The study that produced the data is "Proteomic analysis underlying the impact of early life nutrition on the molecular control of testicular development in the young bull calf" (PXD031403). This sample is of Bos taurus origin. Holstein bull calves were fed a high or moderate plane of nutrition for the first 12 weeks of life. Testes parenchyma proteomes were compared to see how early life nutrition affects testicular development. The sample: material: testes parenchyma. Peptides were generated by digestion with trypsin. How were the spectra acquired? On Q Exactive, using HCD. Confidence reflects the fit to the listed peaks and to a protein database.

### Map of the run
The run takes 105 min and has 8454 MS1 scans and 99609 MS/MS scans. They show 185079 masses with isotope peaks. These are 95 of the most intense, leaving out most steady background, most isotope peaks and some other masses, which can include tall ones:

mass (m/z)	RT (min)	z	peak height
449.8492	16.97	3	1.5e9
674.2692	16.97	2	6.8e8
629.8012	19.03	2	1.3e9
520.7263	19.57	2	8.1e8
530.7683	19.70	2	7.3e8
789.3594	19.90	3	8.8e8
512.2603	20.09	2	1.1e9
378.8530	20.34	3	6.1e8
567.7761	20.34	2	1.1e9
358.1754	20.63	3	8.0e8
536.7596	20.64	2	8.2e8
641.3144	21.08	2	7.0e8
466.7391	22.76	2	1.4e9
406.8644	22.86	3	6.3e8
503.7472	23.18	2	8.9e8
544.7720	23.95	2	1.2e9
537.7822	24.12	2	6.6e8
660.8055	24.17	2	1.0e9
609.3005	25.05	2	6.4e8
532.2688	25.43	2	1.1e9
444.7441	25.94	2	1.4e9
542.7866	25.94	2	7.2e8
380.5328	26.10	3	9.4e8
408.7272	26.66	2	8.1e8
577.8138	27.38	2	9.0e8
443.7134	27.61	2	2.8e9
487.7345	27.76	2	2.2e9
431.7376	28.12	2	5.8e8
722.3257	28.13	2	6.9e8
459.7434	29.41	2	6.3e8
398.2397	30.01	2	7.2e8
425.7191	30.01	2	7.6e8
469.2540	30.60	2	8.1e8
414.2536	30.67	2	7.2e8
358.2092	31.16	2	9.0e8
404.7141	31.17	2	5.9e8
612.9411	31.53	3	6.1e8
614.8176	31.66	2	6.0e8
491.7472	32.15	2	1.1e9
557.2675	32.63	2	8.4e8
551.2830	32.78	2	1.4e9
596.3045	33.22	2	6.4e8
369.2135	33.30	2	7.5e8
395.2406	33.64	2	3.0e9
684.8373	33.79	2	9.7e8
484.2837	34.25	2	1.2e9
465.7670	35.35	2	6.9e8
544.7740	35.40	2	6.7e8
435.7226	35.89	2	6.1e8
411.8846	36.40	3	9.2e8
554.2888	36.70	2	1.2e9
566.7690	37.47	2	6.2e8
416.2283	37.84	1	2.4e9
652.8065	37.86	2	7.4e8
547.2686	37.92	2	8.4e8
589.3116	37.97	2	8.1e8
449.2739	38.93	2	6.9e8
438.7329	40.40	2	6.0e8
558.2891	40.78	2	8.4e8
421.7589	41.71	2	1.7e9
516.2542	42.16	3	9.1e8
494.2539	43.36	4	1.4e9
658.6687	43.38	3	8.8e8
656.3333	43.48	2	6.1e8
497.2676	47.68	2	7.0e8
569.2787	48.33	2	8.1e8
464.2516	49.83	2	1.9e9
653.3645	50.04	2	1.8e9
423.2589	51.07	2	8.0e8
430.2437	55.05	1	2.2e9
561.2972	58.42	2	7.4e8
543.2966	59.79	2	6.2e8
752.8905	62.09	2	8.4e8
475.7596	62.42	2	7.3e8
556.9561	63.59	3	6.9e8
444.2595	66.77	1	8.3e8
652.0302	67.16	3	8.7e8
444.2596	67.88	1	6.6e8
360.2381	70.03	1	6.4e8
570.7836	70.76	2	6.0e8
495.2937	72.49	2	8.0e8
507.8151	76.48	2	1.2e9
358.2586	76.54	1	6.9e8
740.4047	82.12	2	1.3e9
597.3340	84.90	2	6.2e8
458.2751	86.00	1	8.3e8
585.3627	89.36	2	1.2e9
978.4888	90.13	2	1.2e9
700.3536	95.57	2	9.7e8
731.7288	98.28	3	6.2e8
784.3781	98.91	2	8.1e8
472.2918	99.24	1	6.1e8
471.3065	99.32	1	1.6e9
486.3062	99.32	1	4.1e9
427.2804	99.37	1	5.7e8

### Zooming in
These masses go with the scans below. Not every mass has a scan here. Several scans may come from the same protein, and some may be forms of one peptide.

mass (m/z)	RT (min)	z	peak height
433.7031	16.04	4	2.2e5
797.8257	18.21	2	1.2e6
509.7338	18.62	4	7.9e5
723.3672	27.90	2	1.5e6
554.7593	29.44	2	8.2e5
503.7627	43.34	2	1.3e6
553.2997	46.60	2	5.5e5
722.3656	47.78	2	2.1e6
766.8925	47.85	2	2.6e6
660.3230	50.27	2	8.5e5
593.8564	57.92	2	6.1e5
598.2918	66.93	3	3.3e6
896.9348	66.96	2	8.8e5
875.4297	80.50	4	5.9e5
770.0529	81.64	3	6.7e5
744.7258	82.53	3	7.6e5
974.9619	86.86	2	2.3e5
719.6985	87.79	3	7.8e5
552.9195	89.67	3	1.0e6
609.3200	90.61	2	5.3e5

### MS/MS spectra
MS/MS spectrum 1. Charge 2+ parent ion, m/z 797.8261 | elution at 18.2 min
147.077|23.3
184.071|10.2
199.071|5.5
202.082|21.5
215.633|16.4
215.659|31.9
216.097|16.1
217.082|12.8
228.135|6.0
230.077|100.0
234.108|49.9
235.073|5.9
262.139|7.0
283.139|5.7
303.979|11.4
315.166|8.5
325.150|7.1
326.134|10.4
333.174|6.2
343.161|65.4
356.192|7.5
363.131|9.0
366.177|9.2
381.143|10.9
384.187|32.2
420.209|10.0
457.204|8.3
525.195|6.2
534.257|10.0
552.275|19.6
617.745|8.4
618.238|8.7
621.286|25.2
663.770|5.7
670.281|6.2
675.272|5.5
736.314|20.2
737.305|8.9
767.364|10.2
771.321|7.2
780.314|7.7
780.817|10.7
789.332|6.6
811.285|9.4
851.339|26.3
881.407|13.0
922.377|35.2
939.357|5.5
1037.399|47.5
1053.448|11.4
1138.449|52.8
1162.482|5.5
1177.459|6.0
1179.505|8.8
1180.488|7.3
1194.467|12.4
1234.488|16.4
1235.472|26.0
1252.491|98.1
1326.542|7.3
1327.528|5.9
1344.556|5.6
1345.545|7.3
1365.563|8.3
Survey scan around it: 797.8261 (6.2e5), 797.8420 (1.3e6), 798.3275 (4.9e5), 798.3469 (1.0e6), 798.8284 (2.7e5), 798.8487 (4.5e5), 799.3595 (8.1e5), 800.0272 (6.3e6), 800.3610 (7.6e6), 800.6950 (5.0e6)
Candidates, best first:
  NDINTDADDSNSADK - near certain
From: SR-related CTD associated factor 11 (SCAF11, F1N2H2)
Fragment matches: 230.077 [b2]; 1252.491 [y12]; 343.161 [b3]; 1138.449 [y11]; 1037.399 [y10]; 922.377 [y9]; 851.339 [y8]; 1235.472 [y12-NH3]; 621.286 [y6]; 202.082 [a2]; 736.314 [y7]; 1234.488 [y12-H2O]; 216.097 [internal-NT]; 217.082 [internal-TD]; 326.134 [b3-NH3]; 534.257 [y5]; 420.209 [y4]; 618.238 [y12-NH3++]; 315.166 [a3]; 617.745 [y12-H2O++]; 457.204 [b4]; 1365.563 [y13]; 325.150 [b3-H2O]; 262.139 [y2]; 333.174 [y3]; 228.135 [internal-IN]; 199.071 [internal-TD-H2O]

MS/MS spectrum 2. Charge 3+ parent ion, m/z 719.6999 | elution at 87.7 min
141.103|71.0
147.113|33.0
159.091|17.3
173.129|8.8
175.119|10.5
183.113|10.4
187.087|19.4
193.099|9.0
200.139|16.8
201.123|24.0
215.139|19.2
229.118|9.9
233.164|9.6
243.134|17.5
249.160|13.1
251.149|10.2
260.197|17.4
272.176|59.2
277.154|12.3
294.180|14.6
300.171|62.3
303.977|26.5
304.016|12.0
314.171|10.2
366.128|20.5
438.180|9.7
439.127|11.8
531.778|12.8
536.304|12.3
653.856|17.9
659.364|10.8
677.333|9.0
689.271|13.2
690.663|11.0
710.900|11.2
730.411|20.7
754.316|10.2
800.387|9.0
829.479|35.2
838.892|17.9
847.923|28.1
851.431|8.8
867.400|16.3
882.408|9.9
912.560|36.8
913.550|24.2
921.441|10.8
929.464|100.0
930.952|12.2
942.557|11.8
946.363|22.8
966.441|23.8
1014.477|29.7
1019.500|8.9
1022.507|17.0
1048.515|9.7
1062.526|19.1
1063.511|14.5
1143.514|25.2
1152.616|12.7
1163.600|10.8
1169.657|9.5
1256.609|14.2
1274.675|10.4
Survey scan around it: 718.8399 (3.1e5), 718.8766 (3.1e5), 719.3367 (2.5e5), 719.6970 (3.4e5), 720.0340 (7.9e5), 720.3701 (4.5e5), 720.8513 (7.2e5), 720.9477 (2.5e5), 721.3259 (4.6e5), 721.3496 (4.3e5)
Candidates, best first:
  LWYC[Carbamidomethyl]DLHQEPNGITGILK - very likely
From: Prolyl endopeptidase (PREP, F6QHN4)
Fragment matches: 929.464 [y16++]; 300.171 [b2]; 272.176 [a2]; 912.560 [y9]; 147.113 [y1]; 847.923 [y15++]; 653.856 [y12++]; 260.197 [y2]; 159.091 [imm(W)]; 1022.507 [y17++]; 1152.616 [y11-NH3]; 439.127 [internal-YC[Carbamidomethyl]D]; 1169.657 [y11]
Further peaks fit a co-eluting peptide: YSDMIVAAIQAEK, 2+, precursor 719.87. Ions: 366.128 [b3]; 730.411 [y7]; 829.479 [y8]; 942.557 [y9]

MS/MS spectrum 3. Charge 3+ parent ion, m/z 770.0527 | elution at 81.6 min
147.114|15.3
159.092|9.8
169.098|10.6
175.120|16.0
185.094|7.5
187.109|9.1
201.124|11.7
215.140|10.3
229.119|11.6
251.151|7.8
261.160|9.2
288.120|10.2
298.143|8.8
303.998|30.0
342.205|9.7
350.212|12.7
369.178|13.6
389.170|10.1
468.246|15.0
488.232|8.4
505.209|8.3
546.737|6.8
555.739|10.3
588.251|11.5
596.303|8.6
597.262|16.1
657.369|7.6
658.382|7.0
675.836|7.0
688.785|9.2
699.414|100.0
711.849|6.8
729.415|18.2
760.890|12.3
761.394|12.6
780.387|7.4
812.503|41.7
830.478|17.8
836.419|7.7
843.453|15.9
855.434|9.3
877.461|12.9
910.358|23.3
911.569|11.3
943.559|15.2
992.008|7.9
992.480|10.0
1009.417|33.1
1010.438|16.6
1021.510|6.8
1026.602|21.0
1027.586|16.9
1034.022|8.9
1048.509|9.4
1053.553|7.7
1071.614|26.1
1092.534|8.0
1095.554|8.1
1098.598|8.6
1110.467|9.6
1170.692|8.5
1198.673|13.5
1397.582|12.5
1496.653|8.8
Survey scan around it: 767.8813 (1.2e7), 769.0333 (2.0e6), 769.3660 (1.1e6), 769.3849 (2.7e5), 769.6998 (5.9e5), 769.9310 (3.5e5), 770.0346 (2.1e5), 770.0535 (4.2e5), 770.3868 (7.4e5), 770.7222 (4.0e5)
Candidates, best first:
  HLDGEDENVTTADVIPSNLLR - very likely
From: M-phase phosphoprotein 8 (MPHOSPH8, A0AAA9SNL2)
Fragment matches: 699.414 [y6]; 812.503 [y7]; 1009.417 [b9]; 910.358 [b8]; 1026.602 [y9]; 597.262 [b11-H2O++]; 175.120 [y1]; 1198.673 [y11]; 350.212 [y6++]; 1397.582 [b13]; 911.569 [y8]; 555.739 [b10++]; 288.120 [internal-TAD]; 389.170 [internal-TTAD]; 1110.467 [b10]; 1496.653 [b14]; 505.209 [b9++]; 251.151 [b2]; 546.737 [b10-H2O++]

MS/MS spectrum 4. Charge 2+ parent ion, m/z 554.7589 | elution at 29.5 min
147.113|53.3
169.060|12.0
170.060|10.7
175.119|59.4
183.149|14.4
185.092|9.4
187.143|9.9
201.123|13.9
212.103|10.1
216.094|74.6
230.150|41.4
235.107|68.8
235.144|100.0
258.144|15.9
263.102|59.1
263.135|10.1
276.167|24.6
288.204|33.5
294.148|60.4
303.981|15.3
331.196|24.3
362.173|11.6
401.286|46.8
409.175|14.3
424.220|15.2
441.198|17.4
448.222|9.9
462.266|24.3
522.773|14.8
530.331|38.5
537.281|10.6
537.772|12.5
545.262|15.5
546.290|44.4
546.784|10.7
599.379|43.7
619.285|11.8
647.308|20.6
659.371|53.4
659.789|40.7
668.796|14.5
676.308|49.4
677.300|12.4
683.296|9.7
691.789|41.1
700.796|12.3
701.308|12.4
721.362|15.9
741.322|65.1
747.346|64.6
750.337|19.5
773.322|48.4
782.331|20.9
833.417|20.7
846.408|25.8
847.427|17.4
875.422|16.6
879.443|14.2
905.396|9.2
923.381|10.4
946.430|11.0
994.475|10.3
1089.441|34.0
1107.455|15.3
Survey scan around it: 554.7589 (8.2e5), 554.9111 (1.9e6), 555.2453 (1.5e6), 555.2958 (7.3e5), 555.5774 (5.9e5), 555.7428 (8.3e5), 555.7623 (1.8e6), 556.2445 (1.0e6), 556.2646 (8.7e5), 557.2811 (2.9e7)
Candidates, best first:
  DFVAGGAC[Carbamidomethyl]PSK - near certain
From: Retinol dehydrogenase 13 (RDH13, A0AAA9SGR5)
Fragment matches: 235.107 [a2]; 747.346 [y8]; 263.102 [b2]; 147.113 [y1]; 676.308 [y7]; 846.408 [y9]; 331.196 [y3]; 619.285 [y6]; 362.173 [b3]

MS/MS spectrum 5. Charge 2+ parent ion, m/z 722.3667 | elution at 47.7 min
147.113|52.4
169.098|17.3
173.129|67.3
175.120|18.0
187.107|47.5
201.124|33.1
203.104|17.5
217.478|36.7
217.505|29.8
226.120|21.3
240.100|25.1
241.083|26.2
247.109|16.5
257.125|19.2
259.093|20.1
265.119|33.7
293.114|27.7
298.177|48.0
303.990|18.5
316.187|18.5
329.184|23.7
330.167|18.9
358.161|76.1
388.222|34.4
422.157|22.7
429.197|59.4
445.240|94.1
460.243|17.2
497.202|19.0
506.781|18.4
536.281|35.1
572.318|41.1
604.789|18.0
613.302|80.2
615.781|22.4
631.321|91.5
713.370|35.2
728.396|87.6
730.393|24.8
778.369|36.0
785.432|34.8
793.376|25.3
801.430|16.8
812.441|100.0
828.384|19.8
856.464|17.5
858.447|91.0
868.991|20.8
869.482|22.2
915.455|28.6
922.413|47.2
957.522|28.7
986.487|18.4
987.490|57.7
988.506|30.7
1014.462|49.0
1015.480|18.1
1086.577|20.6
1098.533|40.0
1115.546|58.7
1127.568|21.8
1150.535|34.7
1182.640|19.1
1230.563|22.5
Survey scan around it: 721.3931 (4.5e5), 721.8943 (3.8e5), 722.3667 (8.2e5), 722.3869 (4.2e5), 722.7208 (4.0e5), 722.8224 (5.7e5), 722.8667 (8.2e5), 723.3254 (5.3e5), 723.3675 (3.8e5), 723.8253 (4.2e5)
Candidates, best first:
  SLQQEGAVWGPSGK - near certain
From: Junctional cadherin 5-associated protein (JCAD, A2VE02)
Fragment matches: 445.240 [y5]; 631.321 [y6]; 858.447 [y9]; 613.302 [y6-H2O]; 173.129 [a2]; 1115.546 [y11]; 987.490 [y10]; 147.113 [y1]; 187.107 [y2-NH3]; 1098.533 [y11-NH3]; 713.370 [precursor-H2O++]; 388.222 [y4]; 201.124 [b2]; 730.393 [y7]; 329.184 [b3]; 801.430 [y8]

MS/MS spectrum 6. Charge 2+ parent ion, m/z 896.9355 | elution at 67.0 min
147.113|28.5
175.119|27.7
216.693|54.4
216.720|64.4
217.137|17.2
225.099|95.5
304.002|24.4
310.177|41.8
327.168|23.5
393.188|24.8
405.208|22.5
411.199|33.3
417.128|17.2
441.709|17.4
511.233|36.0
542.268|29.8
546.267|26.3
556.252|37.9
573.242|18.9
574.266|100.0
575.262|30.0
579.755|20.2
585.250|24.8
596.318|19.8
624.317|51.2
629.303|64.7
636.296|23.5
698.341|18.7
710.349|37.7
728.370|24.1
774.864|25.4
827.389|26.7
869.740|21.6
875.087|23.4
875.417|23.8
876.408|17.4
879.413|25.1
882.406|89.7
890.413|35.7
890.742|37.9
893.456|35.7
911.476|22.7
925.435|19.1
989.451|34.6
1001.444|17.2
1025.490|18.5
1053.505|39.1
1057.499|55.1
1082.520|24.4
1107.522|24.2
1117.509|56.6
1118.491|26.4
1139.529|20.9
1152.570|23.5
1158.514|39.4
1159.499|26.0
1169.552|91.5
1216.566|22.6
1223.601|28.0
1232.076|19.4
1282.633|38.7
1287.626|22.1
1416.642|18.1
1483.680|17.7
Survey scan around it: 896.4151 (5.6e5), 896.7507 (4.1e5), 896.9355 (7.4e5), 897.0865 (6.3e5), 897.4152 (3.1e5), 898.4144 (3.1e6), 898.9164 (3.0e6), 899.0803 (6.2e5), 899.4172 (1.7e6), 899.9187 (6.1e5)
Candidates, best first:
  MLEHLSSLPTQMDYK - near certain
From: Signal peptidase complex subunit 1 (SPCS1, Q3T134)
Fragment matches: 1169.552 [y10]; 882.406 [y7]; 624.317 [b5]; 310.177 [y2]; 1282.633 [y11]; 556.252 [y4]; 710.349 [y12++]; 511.233 [b4]; 893.456 [b8-H2O]; 147.113 [y1]; 774.864 [y13++]; 1082.520 [y9]; 327.168 [internal-PTQ]; 911.476 [b8]; 596.318 [a5]; 1483.680 [b13]; 441.709 [y7++]; 217.137 [a2]
Further peaks fit a co-eluting peptide: HSSVYPTQEELEAVQNM[Oxidation]VSHTER, 3+, precursor 896.42. Ions: 175.119 [y1]; 225.099 [b2]; 405.208 [y3]; 411.199 [b4]; 542.268 [y4]; 574.266 [b5]; 629.303 [y5]; 728.370 [y6]; 989.451 [y8]; 1117.509 [y9]; 1158.514 [b10]; 1216.566 [y10]

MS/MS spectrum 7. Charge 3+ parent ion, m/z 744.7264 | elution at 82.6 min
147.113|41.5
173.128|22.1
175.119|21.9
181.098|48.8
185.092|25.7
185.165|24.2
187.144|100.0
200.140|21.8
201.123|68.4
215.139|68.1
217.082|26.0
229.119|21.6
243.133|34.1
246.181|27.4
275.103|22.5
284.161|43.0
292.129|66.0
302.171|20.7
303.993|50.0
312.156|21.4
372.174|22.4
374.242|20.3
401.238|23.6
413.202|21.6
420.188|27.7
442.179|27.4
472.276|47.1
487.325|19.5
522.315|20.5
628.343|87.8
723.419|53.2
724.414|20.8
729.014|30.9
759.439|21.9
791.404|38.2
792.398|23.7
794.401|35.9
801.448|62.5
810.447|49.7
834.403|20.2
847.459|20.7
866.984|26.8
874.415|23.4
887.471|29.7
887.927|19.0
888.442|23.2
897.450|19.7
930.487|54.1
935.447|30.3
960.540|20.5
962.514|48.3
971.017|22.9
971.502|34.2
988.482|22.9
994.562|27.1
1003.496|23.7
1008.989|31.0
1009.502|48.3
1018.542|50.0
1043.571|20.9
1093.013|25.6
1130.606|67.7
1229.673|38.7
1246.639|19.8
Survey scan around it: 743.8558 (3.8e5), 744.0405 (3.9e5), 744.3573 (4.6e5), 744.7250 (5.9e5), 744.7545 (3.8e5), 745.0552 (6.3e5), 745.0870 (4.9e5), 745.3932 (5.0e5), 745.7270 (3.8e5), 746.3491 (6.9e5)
Candidates, best first:
  YQQVFSHIVSLEGQEIQVK - near certain
From: Zinc finger CCHC domain-containing protein 8 (ZCCHC8, F1MM78)
Fragment matches: 1130.606 [y10]; 292.129 [b2]; 801.448 [y7]; 930.487 [y8]; 962.514 [y17-NH3++]; 147.113 [y1]; 1229.673 [y11]; 420.188 [b3]; 246.181 [y2]; 1003.496 [b8]; 971.017 [y17++]; 275.103 [b2-NH3]; 1043.571 [y9]; 374.242 [y3]; 487.325 [y4]
Further peaks fit a co-eluting peptide: TTVVVIPDTLQATAVPQTLHK, 3+, precursor 744.76. Ions: 302.171 [b3]; 401.238 [b4]; 723.419 [y6]; 994.562 [y9]

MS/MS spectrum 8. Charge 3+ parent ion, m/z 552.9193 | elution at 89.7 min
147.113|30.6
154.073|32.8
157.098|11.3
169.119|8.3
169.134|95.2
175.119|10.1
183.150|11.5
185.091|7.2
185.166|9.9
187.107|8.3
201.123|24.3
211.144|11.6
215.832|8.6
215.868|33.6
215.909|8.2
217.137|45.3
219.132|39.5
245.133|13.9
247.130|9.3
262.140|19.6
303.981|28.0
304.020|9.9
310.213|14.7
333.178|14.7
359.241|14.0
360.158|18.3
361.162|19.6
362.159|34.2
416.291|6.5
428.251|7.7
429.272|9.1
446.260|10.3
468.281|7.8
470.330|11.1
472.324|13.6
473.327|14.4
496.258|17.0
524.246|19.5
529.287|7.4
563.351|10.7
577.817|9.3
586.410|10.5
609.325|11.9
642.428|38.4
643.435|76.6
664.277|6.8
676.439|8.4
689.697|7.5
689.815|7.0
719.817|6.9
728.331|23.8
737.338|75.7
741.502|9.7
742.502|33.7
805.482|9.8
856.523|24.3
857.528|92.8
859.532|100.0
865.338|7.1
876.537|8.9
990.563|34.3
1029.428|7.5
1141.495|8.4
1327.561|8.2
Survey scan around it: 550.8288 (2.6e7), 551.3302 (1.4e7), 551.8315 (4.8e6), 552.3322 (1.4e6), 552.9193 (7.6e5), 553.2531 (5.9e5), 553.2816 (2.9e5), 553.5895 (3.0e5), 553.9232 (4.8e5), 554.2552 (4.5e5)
Candidates, best first: not identified

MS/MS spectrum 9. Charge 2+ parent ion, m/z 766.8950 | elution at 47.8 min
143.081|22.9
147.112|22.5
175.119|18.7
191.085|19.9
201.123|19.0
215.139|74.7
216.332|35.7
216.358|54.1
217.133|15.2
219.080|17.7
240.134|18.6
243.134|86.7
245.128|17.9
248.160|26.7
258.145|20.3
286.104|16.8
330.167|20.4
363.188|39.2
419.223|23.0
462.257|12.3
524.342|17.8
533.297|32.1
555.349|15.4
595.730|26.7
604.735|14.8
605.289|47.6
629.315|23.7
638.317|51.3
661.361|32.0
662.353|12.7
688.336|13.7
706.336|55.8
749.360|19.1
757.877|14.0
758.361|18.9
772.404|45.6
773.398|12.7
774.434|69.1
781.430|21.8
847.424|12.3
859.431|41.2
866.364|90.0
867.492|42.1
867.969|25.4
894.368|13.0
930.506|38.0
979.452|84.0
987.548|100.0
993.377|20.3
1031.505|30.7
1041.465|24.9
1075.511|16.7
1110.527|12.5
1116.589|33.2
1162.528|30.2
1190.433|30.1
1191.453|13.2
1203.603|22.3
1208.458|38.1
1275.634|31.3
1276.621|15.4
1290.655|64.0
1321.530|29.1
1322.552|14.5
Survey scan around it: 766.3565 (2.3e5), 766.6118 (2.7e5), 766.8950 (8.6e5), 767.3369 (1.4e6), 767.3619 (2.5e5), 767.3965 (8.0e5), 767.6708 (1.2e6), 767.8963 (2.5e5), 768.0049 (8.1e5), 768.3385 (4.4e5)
Candidates, best first:
  LESSEGGVIQAVDTK - near certain
From: SR-related CTD associated factor 11 (SCAF11, F1N2H2)
Fragment matches: 987.548 [y10]; 243.134 [b2]; 215.139 [a2]; 774.434 [y7]; 1290.655 [y13]; 363.188 [y3]; 1116.589 [y11]; 533.297 [y5]; 248.160 [y2]; 147.112 [y1]; 330.167 [b3]; 462.257 [y4]

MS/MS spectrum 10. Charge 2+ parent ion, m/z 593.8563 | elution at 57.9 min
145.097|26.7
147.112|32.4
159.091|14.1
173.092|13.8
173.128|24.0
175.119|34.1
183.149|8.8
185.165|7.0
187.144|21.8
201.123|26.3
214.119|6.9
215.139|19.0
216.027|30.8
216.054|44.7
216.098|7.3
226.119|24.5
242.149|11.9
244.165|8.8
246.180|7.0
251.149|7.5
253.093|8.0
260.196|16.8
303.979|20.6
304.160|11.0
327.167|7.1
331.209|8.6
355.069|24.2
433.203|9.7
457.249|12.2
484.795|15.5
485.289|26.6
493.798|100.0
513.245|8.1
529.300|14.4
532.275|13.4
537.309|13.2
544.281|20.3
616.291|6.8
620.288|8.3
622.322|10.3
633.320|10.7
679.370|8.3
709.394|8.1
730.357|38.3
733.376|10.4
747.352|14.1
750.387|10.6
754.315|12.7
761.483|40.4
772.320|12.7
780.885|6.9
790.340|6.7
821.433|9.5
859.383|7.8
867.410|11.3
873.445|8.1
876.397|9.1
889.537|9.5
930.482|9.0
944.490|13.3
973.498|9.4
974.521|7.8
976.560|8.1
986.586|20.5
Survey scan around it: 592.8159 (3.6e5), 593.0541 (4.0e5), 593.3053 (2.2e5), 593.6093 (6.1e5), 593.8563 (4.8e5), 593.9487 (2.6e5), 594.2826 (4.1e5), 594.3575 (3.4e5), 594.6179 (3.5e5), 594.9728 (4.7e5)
Candidates, best first:
  LSPQTVTTIVK - very likely
From: Grancalcin (GCA, F1N7I6)
Fragment matches: 493.798 [y9++]; 761.483 [y7]; 147.112 [y1]; 485.289 [y9-NH3++]; 201.123 [b2]; 173.128 [a2]; 986.586 [y9]; 484.795 [y9-H2O++]; 537.309 [y10++]; 889.537 [y8]; 709.394 [b7-H2O]; 327.167 [internal-PQT]; 246.180 [y2]

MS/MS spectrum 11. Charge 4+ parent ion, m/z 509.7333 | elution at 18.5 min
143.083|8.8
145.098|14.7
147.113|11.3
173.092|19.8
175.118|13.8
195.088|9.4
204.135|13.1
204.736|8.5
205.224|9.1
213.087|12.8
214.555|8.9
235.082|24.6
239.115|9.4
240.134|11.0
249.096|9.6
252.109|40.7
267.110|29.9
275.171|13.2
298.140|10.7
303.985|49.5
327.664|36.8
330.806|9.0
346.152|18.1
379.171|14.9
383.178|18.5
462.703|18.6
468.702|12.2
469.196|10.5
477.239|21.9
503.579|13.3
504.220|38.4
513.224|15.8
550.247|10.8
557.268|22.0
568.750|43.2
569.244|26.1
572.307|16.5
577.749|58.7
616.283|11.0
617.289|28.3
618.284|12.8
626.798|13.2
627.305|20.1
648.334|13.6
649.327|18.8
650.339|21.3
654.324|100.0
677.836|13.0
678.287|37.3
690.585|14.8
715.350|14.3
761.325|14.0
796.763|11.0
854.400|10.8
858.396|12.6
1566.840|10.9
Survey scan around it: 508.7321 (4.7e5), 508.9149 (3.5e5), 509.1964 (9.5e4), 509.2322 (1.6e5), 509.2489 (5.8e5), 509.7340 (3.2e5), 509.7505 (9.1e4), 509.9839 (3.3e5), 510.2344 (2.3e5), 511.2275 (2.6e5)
Candidates, best first:
  NHPSHSTYTEVEPSGHEK - very likely
From: Plexin domain containing 1 (PLXDC1, A0AAF6DMC5)
Fragment matches: 654.324 [y6]; 577.749 [b10++]; 568.750 [b10-H2O++]; 252.109 [b2]; 504.220 [b9-H2O++]; 327.664 [y6++]; 267.110 [internal-HE]; 235.082 [b2-NH3]; 557.268 [y5]; 462.703 [b8++]; 383.178 [y7-H2O++]; 513.224 [b9++]; 379.171 [internal-PSGH]; 761.325 [b7]; 618.284 [b11-H2O++]; 147.113 [y1]; 249.096 [internal-HE-H2O]; 239.115 [internal-HE-CO]; 195.088 [internal-GH]

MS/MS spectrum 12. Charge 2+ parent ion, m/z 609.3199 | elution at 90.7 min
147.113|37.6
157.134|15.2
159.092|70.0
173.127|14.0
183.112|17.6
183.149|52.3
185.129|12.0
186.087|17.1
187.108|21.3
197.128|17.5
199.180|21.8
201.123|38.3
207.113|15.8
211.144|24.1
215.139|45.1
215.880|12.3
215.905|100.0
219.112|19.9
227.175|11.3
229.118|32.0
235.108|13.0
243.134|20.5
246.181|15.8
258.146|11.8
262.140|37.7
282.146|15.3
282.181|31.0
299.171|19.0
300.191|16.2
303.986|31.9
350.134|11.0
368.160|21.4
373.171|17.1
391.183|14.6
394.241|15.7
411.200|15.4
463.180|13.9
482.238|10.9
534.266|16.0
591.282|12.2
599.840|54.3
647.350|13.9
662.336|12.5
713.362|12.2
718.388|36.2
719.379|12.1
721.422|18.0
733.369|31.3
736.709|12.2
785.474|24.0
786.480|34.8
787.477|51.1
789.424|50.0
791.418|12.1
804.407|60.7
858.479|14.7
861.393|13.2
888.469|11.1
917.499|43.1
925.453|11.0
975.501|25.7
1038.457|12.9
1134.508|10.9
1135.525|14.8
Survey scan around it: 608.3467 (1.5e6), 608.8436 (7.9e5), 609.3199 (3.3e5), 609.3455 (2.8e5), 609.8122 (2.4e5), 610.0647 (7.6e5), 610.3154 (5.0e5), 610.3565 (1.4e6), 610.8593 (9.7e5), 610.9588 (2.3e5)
Candidates, best first:
  ELWAALNSWK - near certain
From: Grancalcin (GCA, F1N7I6)
Fragment matches: 159.092 [imm(W)]; 789.424 [y7]; 215.139 [a2]; 147.113 [y1]; 718.388 [y6]; 975.501 [y8]; 243.134 [b2]; 299.171 [internal-ALN]; 534.266 [y4]; 411.200 [b3-H2O]; 647.350 [y5]; 482.238 [b4-H2O]

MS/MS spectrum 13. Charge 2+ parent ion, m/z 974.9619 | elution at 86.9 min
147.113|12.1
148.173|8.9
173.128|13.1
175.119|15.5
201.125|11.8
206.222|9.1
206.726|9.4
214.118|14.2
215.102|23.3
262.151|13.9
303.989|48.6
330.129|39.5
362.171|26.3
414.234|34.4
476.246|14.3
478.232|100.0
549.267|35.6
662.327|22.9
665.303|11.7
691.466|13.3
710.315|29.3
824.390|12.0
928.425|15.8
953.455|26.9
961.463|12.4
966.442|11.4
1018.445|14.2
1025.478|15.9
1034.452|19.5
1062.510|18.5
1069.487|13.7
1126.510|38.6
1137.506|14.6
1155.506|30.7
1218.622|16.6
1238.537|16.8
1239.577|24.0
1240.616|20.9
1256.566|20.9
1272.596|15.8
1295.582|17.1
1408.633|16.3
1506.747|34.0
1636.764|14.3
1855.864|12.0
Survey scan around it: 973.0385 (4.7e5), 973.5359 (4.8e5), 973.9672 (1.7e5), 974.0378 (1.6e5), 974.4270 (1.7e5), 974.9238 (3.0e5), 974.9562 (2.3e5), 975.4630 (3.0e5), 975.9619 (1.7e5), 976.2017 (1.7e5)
Candidates, best first:
  DVFANYLTSNFQAPSM[Oxidation]K - near certain
From: Zinc finger CCHC domain-containing protein 8 (ZCCHC8, F1MM78)
Fragment matches: 478.232 [y4]; 1126.510 [y10]; 549.267 [y5]; 414.234 [y4-CH4SO]; 710.315 [b6]; 362.171 [b3]; 215.102 [b2]; 1025.478 [y9]; 1272.596 [b11]; 147.113 [y1]; 824.390 [y7]; 966.442 [precursor-NH3++]

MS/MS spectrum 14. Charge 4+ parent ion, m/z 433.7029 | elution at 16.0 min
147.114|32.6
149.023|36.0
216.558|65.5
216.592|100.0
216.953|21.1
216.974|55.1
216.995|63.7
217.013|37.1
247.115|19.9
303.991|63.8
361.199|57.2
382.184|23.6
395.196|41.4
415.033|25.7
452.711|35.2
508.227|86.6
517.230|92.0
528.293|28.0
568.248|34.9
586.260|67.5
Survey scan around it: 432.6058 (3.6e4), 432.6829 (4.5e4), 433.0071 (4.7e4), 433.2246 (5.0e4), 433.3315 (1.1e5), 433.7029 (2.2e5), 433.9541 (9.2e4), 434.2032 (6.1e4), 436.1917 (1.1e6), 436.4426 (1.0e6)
Candidates, best first:
  ERNEGIEDDEQNRK - very likely
From: Palmdelphin (PALMD, Q3MHH7)
Fragment matches: 517.230 [y8++]; 508.227 [y8-H2O++]; 586.260 [b5]; 395.196 [y6++]; 452.711 [y7++]; 568.248 [b5-H2O]; 147.114 [y1]; 528.293 [y4-NH3]; 382.184 [b3-H2O]

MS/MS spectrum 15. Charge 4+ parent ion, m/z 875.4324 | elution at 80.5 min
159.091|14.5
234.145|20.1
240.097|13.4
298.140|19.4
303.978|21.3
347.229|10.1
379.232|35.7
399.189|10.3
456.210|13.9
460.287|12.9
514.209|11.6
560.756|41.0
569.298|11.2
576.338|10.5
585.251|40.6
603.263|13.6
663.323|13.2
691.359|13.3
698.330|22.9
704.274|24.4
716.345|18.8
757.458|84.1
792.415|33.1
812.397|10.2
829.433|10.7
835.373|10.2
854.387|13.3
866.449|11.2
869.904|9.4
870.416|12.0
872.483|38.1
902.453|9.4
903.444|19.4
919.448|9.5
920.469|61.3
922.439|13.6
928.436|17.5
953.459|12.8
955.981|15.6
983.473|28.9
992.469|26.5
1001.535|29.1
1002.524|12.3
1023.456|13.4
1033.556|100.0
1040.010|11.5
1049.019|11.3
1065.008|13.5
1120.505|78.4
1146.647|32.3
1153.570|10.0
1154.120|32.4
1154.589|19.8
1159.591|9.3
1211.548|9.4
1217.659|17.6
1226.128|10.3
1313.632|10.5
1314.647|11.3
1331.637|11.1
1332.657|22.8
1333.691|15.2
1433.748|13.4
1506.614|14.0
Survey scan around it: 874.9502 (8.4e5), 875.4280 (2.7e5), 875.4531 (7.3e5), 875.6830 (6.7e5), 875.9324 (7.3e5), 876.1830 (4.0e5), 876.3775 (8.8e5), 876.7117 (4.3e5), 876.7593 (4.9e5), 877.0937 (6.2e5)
Candidates, best first:
  EQEESLGSPIHHSPLDVQIAGDGTEDPSLTALR - very likely
From: Palmdelphin (PALMD, Q3MHH7)
Fragment matches: 757.458 [y7]; 920.469 [y18-H2O++]; 872.483 [y8]; 379.232 [y7++]; 1001.535 [y9]; 983.473 [b18-H2O++]; 992.469 [b18++]; 928.436 [b17++]; 240.097 [b2-H2O]; 460.287 [y4]; 1040.010 [b19-H2O++]; 1049.019 [b19++]; 1331.637 [y13]; 1313.632 [y13-H2O]; 812.397 [b15-H2O++]; 919.448 [b17-H2O++]; 869.904 [b16-H2O++]; 1159.591 [y11]

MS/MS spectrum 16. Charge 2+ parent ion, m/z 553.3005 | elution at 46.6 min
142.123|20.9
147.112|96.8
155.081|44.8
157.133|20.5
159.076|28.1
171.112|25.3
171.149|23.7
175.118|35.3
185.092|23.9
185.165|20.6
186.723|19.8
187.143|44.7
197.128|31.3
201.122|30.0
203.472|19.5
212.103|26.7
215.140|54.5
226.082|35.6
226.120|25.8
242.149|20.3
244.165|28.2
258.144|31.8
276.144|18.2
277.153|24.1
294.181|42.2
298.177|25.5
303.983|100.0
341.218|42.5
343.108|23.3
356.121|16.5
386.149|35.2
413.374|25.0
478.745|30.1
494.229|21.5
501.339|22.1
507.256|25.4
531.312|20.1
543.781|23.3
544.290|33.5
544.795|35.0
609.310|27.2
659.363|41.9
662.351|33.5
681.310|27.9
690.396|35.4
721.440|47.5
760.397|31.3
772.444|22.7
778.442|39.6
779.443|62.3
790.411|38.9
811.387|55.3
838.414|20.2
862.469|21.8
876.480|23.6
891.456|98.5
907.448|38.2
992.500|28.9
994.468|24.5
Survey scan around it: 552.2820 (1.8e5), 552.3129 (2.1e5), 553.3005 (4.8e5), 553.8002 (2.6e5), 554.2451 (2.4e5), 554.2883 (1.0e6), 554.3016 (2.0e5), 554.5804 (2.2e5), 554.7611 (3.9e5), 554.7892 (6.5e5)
Candidates, best first:
  LTTMQALAEK - near certain
From: Centrosomal protein of 57 kDa (CEP57, Q865V0)
Fragment matches: 891.456 [y8]; 147.112 [y1]; 215.140 [b2]; 187.143 [a2]; 659.363 [y6]; 790.411 [y7]; 544.795 [precursor-H2O++ iso1]; 544.290 [precursor-H2O++]; 258.144 [y2-H2O]; 197.128 [b2-H2O]; 992.500 [y9]; 298.177 [b3-H2O]; 531.312 [y5]

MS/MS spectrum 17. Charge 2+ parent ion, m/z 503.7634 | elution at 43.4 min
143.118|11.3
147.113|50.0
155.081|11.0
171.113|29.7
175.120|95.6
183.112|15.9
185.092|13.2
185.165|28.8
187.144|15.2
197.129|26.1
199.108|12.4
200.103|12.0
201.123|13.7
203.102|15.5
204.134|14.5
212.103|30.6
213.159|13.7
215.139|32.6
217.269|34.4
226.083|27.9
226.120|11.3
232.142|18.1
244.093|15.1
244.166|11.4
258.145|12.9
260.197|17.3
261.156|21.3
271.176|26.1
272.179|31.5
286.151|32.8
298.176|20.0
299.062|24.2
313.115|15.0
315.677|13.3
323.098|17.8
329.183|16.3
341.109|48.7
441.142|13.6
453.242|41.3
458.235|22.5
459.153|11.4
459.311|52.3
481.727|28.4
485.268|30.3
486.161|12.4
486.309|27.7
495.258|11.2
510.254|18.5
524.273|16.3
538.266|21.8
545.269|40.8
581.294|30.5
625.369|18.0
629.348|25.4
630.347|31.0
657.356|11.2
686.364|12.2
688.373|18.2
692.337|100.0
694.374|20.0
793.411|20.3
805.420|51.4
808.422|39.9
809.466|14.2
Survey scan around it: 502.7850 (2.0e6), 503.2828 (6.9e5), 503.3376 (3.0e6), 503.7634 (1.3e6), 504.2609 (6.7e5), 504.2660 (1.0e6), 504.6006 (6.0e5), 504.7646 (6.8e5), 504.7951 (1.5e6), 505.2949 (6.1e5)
Candidates, best first:
  TPNLAFSEK - near certain
From: Junctional cadherin 5-associated protein (JCAD, A2VE02)
Fragment matches: 147.113 [y1]; 453.242 [y8++]; 808.422 [y7]; 581.294 [y5]; 171.113 [a2]; 694.374 [y6]; 510.254 [y4]; 258.145 [y2-H2O]; 199.108 [b2]; 495.258 [precursor-NH3++]

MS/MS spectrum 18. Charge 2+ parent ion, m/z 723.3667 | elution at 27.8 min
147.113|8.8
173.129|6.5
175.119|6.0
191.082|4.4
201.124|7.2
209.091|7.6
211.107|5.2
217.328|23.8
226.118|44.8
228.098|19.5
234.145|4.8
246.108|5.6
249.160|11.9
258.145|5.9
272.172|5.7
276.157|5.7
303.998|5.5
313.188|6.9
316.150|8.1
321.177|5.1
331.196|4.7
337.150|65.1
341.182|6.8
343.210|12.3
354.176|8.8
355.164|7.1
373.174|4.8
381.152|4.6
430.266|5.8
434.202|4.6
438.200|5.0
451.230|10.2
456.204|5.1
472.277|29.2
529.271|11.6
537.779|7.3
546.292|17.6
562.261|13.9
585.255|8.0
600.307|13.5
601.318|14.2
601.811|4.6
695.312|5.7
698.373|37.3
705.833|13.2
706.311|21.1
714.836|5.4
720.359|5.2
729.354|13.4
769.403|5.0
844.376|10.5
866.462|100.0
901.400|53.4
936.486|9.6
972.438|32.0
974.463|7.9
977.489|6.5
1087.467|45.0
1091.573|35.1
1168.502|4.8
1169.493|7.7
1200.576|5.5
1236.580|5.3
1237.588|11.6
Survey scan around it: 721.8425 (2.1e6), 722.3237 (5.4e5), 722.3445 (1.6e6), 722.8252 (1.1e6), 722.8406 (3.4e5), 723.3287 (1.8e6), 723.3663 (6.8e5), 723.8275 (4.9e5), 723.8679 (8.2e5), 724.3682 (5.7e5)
Candidates, best first:
  EPQPQPAPEPVEK - near certain
From: Telomeric repeat-binding factor 2 (TERF2, A0AAA9SI19)
Fragment matches: 866.462 [y8]; 337.150 [b3-H2O]; 226.118 [internal-PQ]; 698.373 [y6]; 1091.573 [y10]; 472.277 [y4]; 546.292 [y10++]; 601.318 [y5]; 562.261 [b5-H2O]; 451.230 [internal-PQPQ]; 147.113 [y1]; 354.176 [internal-QPQ]; 974.463 [b9]; 209.091 [b2-H2O]; 537.779 [y10-NH3++]; 355.164 [b3]; 341.182 [y6-NH3++]; 977.489 [y9-NH3]; 258.145 [y2-H2O]; 276.157 [y2]; 769.403 [y7]; 434.202 [b4-H2O]; 601.811 [y11-NH3++]

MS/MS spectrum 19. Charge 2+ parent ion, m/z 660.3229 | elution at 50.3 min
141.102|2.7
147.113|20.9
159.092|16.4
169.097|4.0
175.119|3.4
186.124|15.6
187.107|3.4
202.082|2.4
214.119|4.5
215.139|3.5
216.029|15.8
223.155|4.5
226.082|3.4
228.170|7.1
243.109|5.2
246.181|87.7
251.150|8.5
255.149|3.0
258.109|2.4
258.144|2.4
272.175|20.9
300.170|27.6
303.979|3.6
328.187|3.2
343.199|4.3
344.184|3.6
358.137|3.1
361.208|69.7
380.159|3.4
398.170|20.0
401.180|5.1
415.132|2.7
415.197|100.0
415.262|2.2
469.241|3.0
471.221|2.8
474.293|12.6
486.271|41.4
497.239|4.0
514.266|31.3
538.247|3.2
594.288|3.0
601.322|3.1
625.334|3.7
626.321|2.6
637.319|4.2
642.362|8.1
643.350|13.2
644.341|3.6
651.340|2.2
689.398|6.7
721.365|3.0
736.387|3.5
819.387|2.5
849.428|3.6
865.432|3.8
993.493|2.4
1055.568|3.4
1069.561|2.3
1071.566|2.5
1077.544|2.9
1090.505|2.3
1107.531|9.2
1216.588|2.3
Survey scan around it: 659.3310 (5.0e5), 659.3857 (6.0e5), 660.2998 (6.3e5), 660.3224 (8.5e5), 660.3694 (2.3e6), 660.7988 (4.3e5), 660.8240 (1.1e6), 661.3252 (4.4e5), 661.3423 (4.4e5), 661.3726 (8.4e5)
Candidates, best first:
  NQDLC[Carbamidomethyl]PVAFQK - very likely
From: Plexin-C1 (PLXNC1, A0A3Q1LTZ7)
Fragment matches: 147.113 [y1]; 689.398 [y6]; 243.109 [b2]; 849.428 [y7]; 226.082 [b2-NH3]; 358.137 [b3]; 1077.544 [y9]; 471.221 [b4]; 258.144 [y2-NH3]

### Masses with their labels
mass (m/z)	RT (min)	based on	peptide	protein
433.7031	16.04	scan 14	ERNEGIEDDEQNRK	PALMD
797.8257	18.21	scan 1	NDINTDADDSNSADK	SCAF11
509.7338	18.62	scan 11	NHPSHSTYTEVEPSGHEK	PLXDC1
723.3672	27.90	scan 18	EPQPQPAPEPVEK	TERF2
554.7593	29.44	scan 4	DFVAGGAC[Carbamidomethyl]PSK	RDH13
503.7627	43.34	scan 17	TPNLAFSEK	JCAD
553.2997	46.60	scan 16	LTTMQALAEK	CEP57
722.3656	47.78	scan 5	SLQQEGAVWGPSGK	JCAD
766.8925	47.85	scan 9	LESSEGGVIQAVDTK	SCAF11
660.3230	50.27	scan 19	NQDLC[Carbamidomethyl]PVAFQK	PLXNC1
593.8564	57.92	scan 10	LSPQTVTTIVK	GCA
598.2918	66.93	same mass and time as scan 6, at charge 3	MLEHLSSLPTQMDYK	SPCS1
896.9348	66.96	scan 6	MLEHLSSLPTQMDYK	SPCS1
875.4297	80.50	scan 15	EQEESLGSPIHHSPLDVQIAGDGTEDPSLTALR	PALMD
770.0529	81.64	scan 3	HLDGEDENVTTADVIPSNLLR	MPHOSPH8
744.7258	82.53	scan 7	YQQVFSHIVSLEGQEIQVK	ZCCHC8
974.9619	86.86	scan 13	DVFANYLTSNFQAPSM[Oxidation]K	ZCCHC8
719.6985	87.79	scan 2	LWYC[Carbamidomethyl]DLHQEPNGITGILK	PREP
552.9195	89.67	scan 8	unlabelled	-
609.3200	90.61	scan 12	ELWAALNSWK	GCA

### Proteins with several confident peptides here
- Scans 1 and 9: 2 peptides of SR-related CTD associated factor 11 (SCAF11, F1N2H2). These scans cover residues 607-621 and 994-1008 of its 1453 residues.
- Scans 5 and 17: 2 peptides of Junctional cadherin 5-associated protein (JCAD, A2VE02). These scans cover residues 462-475 and 1181-1189 of its 1305 residues.
- Scans 7 and 13: 2 peptides of Zinc finger CCHC domain-containing protein 8 (ZCCHC8, F1MM78). These scans cover residues 202-220 and 396-412 of its 707 residues.
- Scans 10 and 12: 2 peptides of Grancalcin (GCA, F1N7I6). These scans cover residues 100-109 and 139-149 of its 201 residues.
- Scans 14 and 15: 2 peptides of Palmdelphin (PALMD, Q3MHH7). These scans cover residues 158-171 and 507-539 of its 550 residues.